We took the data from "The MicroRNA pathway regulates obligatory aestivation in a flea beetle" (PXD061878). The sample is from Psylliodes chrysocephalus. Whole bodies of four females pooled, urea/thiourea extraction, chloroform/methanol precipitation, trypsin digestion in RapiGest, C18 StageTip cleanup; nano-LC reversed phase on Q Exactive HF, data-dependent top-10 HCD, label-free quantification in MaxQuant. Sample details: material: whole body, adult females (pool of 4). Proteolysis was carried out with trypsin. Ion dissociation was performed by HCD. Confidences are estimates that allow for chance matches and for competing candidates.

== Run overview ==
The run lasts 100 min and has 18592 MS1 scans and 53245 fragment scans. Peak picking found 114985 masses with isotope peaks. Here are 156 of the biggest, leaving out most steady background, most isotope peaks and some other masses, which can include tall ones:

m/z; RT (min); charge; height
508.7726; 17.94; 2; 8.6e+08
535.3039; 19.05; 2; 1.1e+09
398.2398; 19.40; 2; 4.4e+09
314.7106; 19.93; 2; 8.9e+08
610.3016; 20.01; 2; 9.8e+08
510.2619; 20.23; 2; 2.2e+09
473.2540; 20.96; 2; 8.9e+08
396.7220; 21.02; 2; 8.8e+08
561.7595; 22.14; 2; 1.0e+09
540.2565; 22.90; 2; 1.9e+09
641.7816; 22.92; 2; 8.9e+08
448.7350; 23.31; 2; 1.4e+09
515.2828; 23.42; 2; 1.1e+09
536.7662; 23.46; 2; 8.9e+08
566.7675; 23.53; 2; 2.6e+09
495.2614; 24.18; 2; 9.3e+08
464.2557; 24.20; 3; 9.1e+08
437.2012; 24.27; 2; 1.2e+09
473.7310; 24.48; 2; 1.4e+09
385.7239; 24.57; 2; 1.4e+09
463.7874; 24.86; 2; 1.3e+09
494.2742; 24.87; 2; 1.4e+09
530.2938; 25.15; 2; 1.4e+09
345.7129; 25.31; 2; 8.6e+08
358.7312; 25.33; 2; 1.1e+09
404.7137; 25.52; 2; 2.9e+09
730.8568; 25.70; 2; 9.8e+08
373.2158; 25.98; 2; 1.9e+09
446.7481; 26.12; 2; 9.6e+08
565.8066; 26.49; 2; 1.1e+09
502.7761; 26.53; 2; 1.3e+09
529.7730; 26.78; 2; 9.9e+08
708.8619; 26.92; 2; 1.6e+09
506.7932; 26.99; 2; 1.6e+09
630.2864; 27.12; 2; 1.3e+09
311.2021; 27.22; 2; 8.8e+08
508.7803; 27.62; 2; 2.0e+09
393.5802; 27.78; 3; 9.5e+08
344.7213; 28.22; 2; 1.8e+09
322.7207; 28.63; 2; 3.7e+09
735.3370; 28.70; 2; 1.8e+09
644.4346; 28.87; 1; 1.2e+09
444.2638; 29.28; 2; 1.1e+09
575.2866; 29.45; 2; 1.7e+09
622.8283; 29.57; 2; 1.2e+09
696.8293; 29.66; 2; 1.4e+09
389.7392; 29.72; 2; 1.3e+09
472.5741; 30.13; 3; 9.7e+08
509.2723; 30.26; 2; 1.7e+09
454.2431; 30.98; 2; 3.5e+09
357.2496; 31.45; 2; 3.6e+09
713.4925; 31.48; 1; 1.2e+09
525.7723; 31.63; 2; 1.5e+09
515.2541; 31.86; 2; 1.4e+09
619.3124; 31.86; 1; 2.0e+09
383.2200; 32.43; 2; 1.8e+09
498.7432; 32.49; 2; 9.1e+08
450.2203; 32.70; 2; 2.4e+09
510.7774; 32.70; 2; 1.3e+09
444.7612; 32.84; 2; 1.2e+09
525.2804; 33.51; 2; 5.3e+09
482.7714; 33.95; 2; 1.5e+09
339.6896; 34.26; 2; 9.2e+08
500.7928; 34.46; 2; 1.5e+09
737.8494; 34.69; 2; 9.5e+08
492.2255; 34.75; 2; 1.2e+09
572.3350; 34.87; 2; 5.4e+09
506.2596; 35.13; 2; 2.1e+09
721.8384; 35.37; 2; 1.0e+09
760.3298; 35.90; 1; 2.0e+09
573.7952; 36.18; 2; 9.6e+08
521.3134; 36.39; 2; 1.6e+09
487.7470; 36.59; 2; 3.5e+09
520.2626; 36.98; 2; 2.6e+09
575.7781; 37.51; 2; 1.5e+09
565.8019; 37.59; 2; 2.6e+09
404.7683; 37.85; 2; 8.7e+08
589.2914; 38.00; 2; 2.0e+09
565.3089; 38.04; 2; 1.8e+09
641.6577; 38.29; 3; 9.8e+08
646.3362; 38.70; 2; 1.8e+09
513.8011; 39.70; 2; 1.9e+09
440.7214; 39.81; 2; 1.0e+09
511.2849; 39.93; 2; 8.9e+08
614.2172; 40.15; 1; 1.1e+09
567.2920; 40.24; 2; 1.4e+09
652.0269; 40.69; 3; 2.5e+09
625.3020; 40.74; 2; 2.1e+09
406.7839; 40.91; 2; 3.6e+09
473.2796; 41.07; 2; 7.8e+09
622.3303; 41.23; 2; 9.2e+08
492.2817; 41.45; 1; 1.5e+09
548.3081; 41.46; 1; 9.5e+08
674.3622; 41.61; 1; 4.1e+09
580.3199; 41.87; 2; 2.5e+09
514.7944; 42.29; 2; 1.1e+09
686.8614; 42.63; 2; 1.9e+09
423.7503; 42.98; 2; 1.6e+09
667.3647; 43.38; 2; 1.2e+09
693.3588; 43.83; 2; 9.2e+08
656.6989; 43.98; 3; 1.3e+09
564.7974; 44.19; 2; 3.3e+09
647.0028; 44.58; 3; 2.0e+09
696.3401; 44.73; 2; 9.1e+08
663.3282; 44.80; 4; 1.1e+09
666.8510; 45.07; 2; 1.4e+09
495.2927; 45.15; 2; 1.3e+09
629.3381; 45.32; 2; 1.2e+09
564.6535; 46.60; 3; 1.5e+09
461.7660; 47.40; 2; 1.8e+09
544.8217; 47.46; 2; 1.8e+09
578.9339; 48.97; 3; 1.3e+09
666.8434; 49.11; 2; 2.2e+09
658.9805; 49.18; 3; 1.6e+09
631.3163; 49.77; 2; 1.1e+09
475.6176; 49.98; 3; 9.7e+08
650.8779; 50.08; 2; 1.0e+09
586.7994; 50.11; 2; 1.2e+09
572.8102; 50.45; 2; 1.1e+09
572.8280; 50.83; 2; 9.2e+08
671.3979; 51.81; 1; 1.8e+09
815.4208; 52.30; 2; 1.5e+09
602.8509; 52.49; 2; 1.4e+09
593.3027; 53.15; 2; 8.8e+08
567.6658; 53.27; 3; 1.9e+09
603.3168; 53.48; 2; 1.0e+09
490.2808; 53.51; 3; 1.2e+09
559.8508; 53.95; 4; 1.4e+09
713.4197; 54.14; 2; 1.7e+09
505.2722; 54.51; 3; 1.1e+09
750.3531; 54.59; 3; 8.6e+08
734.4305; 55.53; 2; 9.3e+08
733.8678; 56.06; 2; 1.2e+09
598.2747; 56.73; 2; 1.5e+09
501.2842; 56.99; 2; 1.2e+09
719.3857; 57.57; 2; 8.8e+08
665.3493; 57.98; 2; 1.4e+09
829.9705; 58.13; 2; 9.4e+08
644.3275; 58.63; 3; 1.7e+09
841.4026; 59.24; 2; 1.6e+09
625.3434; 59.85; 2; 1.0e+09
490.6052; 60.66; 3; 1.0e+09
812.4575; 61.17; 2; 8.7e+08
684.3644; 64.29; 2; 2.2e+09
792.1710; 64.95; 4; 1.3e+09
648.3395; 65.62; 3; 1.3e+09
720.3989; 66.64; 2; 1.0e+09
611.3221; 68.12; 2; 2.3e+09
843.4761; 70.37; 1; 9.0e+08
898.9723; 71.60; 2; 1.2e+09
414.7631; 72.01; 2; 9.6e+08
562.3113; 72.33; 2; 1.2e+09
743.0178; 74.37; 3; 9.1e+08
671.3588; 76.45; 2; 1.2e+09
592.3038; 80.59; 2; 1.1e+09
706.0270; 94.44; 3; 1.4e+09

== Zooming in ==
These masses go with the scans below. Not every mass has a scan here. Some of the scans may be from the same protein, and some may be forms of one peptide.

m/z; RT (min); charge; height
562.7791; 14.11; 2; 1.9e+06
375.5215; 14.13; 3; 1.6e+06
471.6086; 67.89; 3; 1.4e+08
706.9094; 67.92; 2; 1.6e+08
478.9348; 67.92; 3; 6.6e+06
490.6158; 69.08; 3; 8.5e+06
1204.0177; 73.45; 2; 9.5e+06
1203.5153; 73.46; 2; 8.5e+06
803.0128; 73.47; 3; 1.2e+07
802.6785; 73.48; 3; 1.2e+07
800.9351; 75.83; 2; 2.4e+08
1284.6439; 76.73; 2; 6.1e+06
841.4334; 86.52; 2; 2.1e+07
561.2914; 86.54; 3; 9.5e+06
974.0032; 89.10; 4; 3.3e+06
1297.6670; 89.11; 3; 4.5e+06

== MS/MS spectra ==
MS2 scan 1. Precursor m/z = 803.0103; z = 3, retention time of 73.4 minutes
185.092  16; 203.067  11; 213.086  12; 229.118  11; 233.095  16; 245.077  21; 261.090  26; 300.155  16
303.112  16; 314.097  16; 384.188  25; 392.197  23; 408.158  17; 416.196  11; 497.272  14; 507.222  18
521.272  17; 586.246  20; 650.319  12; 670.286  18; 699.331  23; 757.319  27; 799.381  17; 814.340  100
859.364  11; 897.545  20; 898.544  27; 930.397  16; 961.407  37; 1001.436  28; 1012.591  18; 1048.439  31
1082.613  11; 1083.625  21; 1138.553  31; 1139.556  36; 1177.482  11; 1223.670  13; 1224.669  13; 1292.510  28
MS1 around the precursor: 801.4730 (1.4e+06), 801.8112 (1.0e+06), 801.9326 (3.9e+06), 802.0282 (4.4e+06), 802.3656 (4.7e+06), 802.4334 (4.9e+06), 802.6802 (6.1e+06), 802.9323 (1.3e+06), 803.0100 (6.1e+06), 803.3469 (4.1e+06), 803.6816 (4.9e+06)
Fragment assignments: 392.197 -> y3, 507.222 -> y4, 670.286 -> y5, 757.319 -> y6, 814.340 -> y7, 961.407 -> y8, 1048.439 -> y9, 1177.482 -> y10, 1292.510 -> y11, 203.067 -> b2, 586.246 -> b6, 699.331 -> b7, 859.364 -> b8, 930.397 -> b9, 1001.436 -> b10, 185.092 -> internal PS, 213.086 -> internal DP, 229.118 -> internal ID, 245.077 -> internal DE, 300.155 -> internal AID, 303.112 -> internal C(cam)AA, 384.188 -> internal PSAQ, 416.196 -> internal LC(cam)AA, 497.272 -> internal PSAQL
Proposed peptides:
1. SDPSAQLC(cam)AAIDESFGSYDNMK via the M+1 peak | firm, 99%

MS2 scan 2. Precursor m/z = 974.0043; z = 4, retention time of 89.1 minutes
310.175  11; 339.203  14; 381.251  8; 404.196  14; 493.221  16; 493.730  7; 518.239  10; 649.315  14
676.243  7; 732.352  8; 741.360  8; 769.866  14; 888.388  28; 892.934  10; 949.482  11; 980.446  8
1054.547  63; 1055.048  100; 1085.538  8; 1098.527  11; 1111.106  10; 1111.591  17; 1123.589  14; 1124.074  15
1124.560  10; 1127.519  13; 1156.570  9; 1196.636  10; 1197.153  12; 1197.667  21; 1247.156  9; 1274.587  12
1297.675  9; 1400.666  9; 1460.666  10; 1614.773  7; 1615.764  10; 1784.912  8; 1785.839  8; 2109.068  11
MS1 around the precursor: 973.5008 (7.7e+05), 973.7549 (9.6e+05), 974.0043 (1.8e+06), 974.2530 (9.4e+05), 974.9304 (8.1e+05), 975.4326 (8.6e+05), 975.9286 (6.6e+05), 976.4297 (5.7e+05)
Fragment assignments: 310.175 -> y2, 1085.538 -> y8, 1400.666 -> y10, 1614.773 -> y12, 892.934 -> y14²⁺, 949.482 -> y15²⁺, 1054.547 -> y17²⁺, 1111.106 -> y18²⁺, 888.388 -> b8, 1098.527 -> b10, 741.360 -> y11-H2O²⁺, 339.203 -> internal PLQ, 381.251 -> internal GLIP, 1055.048 -> y17²⁺+i, 1615.764 -> y12+i
Proposed peptides:
1. IVTC(cam)GNQDPLQATTGLIPLLGIDVWEHAYYLQYK via the M+3 peak | good, 85%
2. another sequence or form | speculative, 15%

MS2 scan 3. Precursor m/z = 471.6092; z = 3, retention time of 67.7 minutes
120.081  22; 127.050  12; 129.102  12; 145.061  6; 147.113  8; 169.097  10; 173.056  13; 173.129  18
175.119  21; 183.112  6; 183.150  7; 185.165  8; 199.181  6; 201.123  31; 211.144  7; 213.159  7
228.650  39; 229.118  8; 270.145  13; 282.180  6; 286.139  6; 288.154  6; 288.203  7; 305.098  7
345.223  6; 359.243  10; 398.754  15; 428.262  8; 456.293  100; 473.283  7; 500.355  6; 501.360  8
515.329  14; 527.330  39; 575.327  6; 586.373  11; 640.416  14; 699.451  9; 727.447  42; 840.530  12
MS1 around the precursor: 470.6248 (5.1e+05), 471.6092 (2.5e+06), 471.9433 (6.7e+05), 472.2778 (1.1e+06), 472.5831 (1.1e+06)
Fragment assignments: 175.119 -> y1, 288.203 -> y2, 359.243 -> y3, 456.293 -> y4, 228.650 -> y4²⁺, 527.330 -> y5, 640.416 -> y6, 727.447 -> y7, 840.530 -> y8, 173.056 -> b2, 286.139 -> b3, 145.061 -> a2, 169.097 -> internal AP, 173.129 -> internal IS-CO, 183.112 -> internal IS-H2O, 185.165 -> internal VI-CO, 201.123 -> internal IS, 213.159 -> internal VI, 229.118 -> internal DI, 270.145 -> internal STV-H2O, 282.180 -> internal LAP, 288.154 -> internal STV
Proposed peptides:
1. GDISTVISLAPALR | firm, 99%

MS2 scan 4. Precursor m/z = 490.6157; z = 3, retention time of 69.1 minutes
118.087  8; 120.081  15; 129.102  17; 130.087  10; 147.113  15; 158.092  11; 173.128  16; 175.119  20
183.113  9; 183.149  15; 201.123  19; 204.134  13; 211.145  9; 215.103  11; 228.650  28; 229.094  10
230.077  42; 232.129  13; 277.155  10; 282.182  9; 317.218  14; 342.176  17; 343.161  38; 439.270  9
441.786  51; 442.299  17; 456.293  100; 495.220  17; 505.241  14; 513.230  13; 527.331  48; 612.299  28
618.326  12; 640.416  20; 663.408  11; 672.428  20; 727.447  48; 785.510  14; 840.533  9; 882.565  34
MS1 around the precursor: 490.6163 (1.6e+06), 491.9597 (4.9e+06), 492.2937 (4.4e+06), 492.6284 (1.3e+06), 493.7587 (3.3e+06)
Relative to scan 3, the neutral mass is about 57.02 Da heavier. The peaks in common include that scan's y1, y4, y4²⁺, y5, y6, y7 and y8. Moved by the same mass: scan 3's b2 to 230.077, b3 to 343.161.
Fragment assignments: 175.119 -> y1, 456.293 -> y4, 228.650 -> y4²⁺, 527.331 -> y5, 640.416 -> y6, 727.447 -> y7, 840.533 -> y8, 230.077 -> b2, 343.161 -> b3, 158.092 -> y1-NH3, 439.270 -> y4-NH3, 513.230 -> b5-H2O, 612.299 -> b6-H2O, 173.128 -> internal IS-CO, 183.113 -> internal IS-H2O, 201.123 -> internal IS, 282.182 -> internal LAP
Proposed peptides:
1. (cam)-GDISTVISLAPALR | fair, 75%
2. another sequence or form | speculative, 25%

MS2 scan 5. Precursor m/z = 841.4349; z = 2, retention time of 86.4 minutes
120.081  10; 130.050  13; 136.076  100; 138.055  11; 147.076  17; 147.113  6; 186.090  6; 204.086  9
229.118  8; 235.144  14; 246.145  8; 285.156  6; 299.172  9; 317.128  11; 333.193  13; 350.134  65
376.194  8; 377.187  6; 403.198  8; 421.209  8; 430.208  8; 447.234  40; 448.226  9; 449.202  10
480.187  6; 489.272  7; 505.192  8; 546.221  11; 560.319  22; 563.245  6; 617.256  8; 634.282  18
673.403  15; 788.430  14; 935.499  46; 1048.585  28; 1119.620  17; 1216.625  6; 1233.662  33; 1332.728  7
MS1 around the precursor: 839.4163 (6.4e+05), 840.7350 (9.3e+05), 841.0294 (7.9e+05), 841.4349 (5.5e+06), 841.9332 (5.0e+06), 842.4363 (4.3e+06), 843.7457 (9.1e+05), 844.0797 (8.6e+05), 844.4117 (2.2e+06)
Fragment assignments: 147.113 -> y1, 333.193 -> y2, 447.234 -> y3, 560.319 -> y4, 673.403 -> y5, 788.430 -> y6, 935.499 -> y7, 1048.585 -> y8, 1119.620 -> y9, 1233.662 -> y10, 1332.728 -> y11, 350.134 -> b3, 449.202 -> b4, 563.245 -> b5, 634.282 -> b6, 430.208 -> y3-NH3, 1216.625 -> y10-NH3, 546.221 -> b5-NH3, 617.256 -> b6-NH3, 421.209 -> a4, 229.118 -> internal DI, 285.156 -> internal VNA, 299.172 -> internal NAI, 489.272 -> internal IFDI, 120.081 -> immonium F, 136.076 -> immonium Y
Proposed peptides:
1. ADYVNAIFDIINWK | firm, 99%

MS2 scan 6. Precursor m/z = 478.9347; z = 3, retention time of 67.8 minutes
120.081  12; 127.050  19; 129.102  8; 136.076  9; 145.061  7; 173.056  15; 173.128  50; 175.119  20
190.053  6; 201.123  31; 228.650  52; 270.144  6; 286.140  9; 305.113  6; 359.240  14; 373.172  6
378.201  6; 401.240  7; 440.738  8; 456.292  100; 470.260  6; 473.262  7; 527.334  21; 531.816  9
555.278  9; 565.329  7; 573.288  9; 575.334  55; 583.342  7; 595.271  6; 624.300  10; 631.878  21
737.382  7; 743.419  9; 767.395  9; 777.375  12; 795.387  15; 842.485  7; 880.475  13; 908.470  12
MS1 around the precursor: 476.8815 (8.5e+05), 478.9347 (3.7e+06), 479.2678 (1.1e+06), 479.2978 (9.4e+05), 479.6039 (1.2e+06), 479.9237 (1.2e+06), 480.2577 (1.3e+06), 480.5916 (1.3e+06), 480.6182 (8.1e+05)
Fragment assignments: nothing assigned
Proposed peptides: not identified

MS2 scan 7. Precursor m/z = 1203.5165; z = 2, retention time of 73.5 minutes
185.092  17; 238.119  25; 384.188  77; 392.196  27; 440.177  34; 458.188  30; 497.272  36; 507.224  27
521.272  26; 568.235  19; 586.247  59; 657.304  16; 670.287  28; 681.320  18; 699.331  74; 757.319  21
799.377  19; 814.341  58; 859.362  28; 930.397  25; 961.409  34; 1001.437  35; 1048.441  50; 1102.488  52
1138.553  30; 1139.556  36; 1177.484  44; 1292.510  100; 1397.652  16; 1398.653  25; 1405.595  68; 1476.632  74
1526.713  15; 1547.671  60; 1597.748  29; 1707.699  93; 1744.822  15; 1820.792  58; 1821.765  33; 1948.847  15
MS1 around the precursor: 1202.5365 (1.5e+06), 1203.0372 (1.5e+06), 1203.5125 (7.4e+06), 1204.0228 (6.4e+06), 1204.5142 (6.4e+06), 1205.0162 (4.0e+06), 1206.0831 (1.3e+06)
Fragment assignments: 392.196 -> y3, 507.224 -> y4, 670.287 -> y5, 757.319 -> y6, 814.341 -> y7, 961.409 -> y8, 1048.441 -> y9, 1177.484 -> y10, 1292.510 -> y11, 1405.595 -> y12, 1476.632 -> y13, 1547.671 -> y14, 1707.699 -> y15, 1820.792 -> y16, 1948.847 -> y17, 1102.488 -> y20²⁺, 458.188 -> b5, 586.247 -> b6, 699.331 -> b7, 859.362 -> b8, 930.397 -> b9, 1001.437 -> b10, 440.177 -> b5-H2O, 568.235 -> b6-H2O, 681.320 -> b7-H2O, 185.092 -> internal PS, 384.188 -> internal PSAQ, 497.272 -> internal PSAQL, 657.304 -> internal PSAQLC(cam)
Proposed peptides:
1. SDPSAQLC(cam)AAIDESFGSYDNMK | firm, 99%

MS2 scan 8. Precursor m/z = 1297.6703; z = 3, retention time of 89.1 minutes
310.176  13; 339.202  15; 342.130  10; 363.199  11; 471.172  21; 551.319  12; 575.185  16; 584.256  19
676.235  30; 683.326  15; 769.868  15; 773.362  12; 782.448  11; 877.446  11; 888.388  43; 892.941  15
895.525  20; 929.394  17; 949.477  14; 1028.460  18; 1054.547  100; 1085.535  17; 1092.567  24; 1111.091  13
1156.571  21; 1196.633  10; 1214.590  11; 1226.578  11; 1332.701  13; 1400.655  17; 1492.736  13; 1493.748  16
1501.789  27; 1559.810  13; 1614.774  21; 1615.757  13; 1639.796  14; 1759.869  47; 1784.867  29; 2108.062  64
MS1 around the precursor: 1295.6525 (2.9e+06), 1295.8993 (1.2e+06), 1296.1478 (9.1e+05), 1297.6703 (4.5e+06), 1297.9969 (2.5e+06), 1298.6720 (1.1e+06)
Fragment assignments: 310.176 -> y2, 551.319 -> y4, 877.446 -> y6, 1085.535 -> y8, 1214.590 -> y9, 1400.655 -> y10, 1614.774 -> y12, 1784.867 -> y14, 892.941 -> y14²⁺, 949.477 -> y15²⁺, 2108.062 -> y17, 1054.547 -> y17²⁺, 1111.091 -> y18²⁺, 1332.701 -> y23²⁺, 1501.789 -> y26²⁺, 773.362 -> b7, 888.388 -> b8, 1226.578 -> b11, 339.202 -> internal PLQ
Proposed peptides:
1. IVTC(cam)GNQDPLQATTGLIPLLGIDVWEHAYYLQYK via the M+1 peak | good, 90%

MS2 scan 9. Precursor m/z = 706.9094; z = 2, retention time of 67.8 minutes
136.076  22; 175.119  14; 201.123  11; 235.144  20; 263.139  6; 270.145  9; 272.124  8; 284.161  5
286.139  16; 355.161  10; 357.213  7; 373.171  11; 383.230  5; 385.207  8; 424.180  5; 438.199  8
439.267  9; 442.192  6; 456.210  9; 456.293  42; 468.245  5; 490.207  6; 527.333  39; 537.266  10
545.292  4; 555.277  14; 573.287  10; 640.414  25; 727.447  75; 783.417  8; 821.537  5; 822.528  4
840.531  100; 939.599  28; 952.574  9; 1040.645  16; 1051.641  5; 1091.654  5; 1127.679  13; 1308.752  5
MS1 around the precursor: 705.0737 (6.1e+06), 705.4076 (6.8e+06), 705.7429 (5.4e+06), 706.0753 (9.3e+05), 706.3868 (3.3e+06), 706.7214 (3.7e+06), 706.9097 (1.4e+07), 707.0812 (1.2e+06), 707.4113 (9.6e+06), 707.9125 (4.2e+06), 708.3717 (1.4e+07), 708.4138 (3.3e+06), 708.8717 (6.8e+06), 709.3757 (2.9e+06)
The same neutral mass as scan 3, at another charge and at about the same time. Shared peaks include that scan's b3, y1, y4, y5, y6, y7 and y8.
Fragment assignments: 175.119 -> y1, 456.293 -> y4, 527.333 -> y5, 640.414 -> y6, 727.447 -> y7, 840.531 -> y8, 939.599 -> y9, 1040.645 -> y10, 1127.679 -> y11, 286.139 -> b3, 373.171 -> b4, 573.287 -> b6, 439.267 -> y4-NH3, 355.161 -> b4-H2O, 456.210 -> b5-H2O, 555.277 -> b6-H2O, 545.292 -> a6, 201.123 -> internal IS
Proposed peptides:
1. GDISTVISLAPALR | firm, 99%

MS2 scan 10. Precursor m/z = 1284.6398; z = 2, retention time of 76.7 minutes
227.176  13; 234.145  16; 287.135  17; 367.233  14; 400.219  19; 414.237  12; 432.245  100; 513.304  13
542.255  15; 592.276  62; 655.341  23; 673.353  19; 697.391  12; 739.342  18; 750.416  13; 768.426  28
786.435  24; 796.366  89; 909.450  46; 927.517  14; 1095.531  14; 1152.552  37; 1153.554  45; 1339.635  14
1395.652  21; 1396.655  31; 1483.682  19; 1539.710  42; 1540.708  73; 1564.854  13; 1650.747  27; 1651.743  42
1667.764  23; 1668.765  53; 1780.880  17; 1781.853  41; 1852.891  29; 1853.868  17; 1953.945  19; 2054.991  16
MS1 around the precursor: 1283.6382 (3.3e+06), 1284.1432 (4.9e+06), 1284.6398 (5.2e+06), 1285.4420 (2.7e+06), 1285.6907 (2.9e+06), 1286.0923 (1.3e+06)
Fragment assignments: 234.145 -> y2, 432.245 -> y4, 592.276 -> y5, 739.342 -> y6, 796.366 -> y7, 909.450 -> y8, 1095.531 -> y9, 1152.552 -> y10, 1395.652 -> y12, 1539.710 -> y14, 1668.765 -> y15, 227.176 -> b2, 513.304 -> b5, 786.435 -> b8, 414.237 -> y4-H2O, 1650.747 -> y15-H2O, 367.233 -> b4-H2O, 697.391 -> b7-H2O, 768.426 -> b8-H2O, 287.135 -> internal SAQ, 400.219 -> internal LSAQ, 1153.554 -> y10+i, 1396.655 -> y12+i, 1540.708 -> y14+i, 1651.743 -> y15-H2O+i
Proposed peptides:
1. LLSAQTTAIQ(deam)GSGWGWLGFC(cam)PTSK via the M+1 peak | good, 90%

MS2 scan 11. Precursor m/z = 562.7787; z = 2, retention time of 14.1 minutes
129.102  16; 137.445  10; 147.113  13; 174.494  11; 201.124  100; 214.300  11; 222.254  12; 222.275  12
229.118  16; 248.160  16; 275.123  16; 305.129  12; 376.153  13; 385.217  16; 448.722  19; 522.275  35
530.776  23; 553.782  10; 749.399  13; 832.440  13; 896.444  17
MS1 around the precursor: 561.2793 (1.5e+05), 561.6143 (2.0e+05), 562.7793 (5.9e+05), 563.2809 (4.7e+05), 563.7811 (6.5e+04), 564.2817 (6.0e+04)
Fragment assignments: 147.113 -> y1, 248.160 -> y2, 385.217 -> y3, 522.275 -> y4, 749.399 -> y6, 896.444 -> y7, 448.722 -> y7²⁺, 229.118 -> b2, 376.153 -> b3, 129.102 -> y1-H2O, 832.440 -> y7-CH4SO, 201.124 -> a2, 530.776 -> prec-CH4SO²⁺, 553.782 -> prec-H2O²⁺, 275.123 -> internal HH
Proposed peptides:
1. DIM(ox)NIHHTK | firm, 99%

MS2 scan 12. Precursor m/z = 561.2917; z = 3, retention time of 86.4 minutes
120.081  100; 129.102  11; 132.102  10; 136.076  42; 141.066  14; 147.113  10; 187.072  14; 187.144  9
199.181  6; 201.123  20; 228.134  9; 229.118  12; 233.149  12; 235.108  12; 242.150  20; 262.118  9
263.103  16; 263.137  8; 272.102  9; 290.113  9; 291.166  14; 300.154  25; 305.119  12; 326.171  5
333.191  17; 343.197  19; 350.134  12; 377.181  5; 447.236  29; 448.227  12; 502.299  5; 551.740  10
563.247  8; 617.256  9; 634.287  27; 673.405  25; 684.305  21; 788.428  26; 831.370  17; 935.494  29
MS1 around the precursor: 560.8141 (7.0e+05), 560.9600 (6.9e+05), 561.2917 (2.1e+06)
The same neutral mass as scan 5, at another charge and at about the same time. Shared peaks include that scan's b5, b6, y1, y2, y3, y5, y6 and y7.
Fragment assignments: 147.113 -> y1, 333.191 -> y2, 447.236 -> y3, 673.405 -> y5, 788.428 -> y6, 935.494 -> y7, 187.072 -> b2, 350.134 -> b3, 563.247 -> b5, 634.287 -> b6, 129.102 -> y1-H2O, 617.256 -> b6-NH3, 201.123 -> internal DI-CO, 228.134 -> internal IN, 229.118 -> internal DI, 235.108 -> internal FD-CO, 263.103 -> internal FD, 377.181 -> internal YVN, 120.081 -> immonium F, 136.076 -> immonium Y
Proposed peptides:
1. ADYVNAIFDIINWK | firm, 99%

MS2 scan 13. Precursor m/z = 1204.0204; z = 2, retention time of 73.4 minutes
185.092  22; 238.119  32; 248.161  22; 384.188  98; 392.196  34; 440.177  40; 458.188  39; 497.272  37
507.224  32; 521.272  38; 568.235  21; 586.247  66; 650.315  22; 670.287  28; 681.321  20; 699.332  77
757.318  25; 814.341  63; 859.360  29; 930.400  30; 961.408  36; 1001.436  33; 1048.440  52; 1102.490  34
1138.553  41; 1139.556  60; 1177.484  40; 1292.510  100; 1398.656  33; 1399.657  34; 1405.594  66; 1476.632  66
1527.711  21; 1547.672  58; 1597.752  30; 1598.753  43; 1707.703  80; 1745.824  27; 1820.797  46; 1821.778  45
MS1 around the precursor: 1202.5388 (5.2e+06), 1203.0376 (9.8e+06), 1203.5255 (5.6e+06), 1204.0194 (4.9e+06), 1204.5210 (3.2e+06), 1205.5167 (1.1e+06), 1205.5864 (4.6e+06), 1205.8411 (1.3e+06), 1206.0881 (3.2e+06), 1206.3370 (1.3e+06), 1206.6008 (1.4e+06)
Fragment assignments: 392.196 -> y3, 507.224 -> y4, 670.287 -> y5, 757.318 -> y6, 814.341 -> y7, 961.408 -> y8, 1048.440 -> y9, 1177.484 -> y10, 1292.510 -> y11, 1405.594 -> y12, 1476.632 -> y13, 1547.672 -> y14, 1707.703 -> y15, 1820.797 -> y16, 1102.490 -> y20²⁺, 458.188 -> b5, 586.247 -> b6, 699.332 -> b7, 859.360 -> b8, 930.400 -> b9, 1001.436 -> b10, 440.177 -> b5-H2O, 568.235 -> b6-H2O, 681.321 -> b7-H2O, 185.092 -> internal PS, 384.188 -> internal PSAQ, 497.272 -> internal PSAQL
Proposed peptides:
1. SDPSAQLC(cam)AAIDESFGSYDNMK via the M+1 peak | firm, 99%

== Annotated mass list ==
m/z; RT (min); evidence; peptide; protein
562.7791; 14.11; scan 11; DIM(ox)NIHHTK; Superoxide dismutase (A0A9P0CQ10)
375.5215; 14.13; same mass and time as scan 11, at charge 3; DIM(ox)NIHHTK; Superoxide dismutase (A0A9P0CQ10)
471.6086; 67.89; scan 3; GDISTVISLAPALR; Superoxide dismutase (A0A9P0CQ10)
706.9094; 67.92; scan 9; GDISTVISLAPALR; Superoxide dismutase (A0A9P0CQ10)
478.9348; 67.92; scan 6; unassigned; -
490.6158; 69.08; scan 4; (cam)-GDISTVISLAPALR (uncertain); Superoxide dismutase (A0A9P0CQ10), if the peptide is right
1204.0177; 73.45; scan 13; SDPSAQLC(cam)AAIDESFGSYDNMK via the M+1 peak; Superoxide dismutase (A0A9P0CQ10)
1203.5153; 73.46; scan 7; SDPSAQLC(cam)AAIDESFGSYDNMK; Superoxide dismutase (A0A9P0CQ10)
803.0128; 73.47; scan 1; SDPSAQLC(cam)AAIDESFGSYDNMK via the M+1 peak; Superoxide dismutase (A0A9P0CQ10)
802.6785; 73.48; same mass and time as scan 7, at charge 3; SDPSAQLC(cam)AAIDESFGSYDNMK; Superoxide dismutase (A0A9P0CQ10)
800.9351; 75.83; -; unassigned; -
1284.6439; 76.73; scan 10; LLSAQTTAIQ(deam)GSGWGWLGFC(cam)PTSK via the M+1 peak; Superoxide dismutase (A0A9P0CQ10)
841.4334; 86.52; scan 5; ADYVNAIFDIINWK; Superoxide dismutase (A0A9P0CQ10)
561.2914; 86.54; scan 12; ADYVNAIFDIINWK; Superoxide dismutase (A0A9P0CQ10)
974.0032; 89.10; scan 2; IVTC(cam)GNQDPLQATTGLIPLLGIDVWEHAYYLQYK via the M+3 peak; Superoxide dismutase (A0A9P0CQ10)
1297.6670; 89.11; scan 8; IVTC(cam)GNQDPLQATTGLIPLLGIDVWEHAYYLQYK via the M+1 peak; Superoxide dismutase (A0A9P0CQ10)

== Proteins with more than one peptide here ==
- Scans 1, 2, 3, 5, 7, 8, 9, 10, 11, 12 and 13: 6 peptides of Superoxide dismutase (PSYICH_LOCUS7452, A0A9P0CQ10). These scans cover residues 40-48, 71-84, 105-126, 128-151, 155-188 and 192-205 of its 216 residues. Scan 4 may belong here too.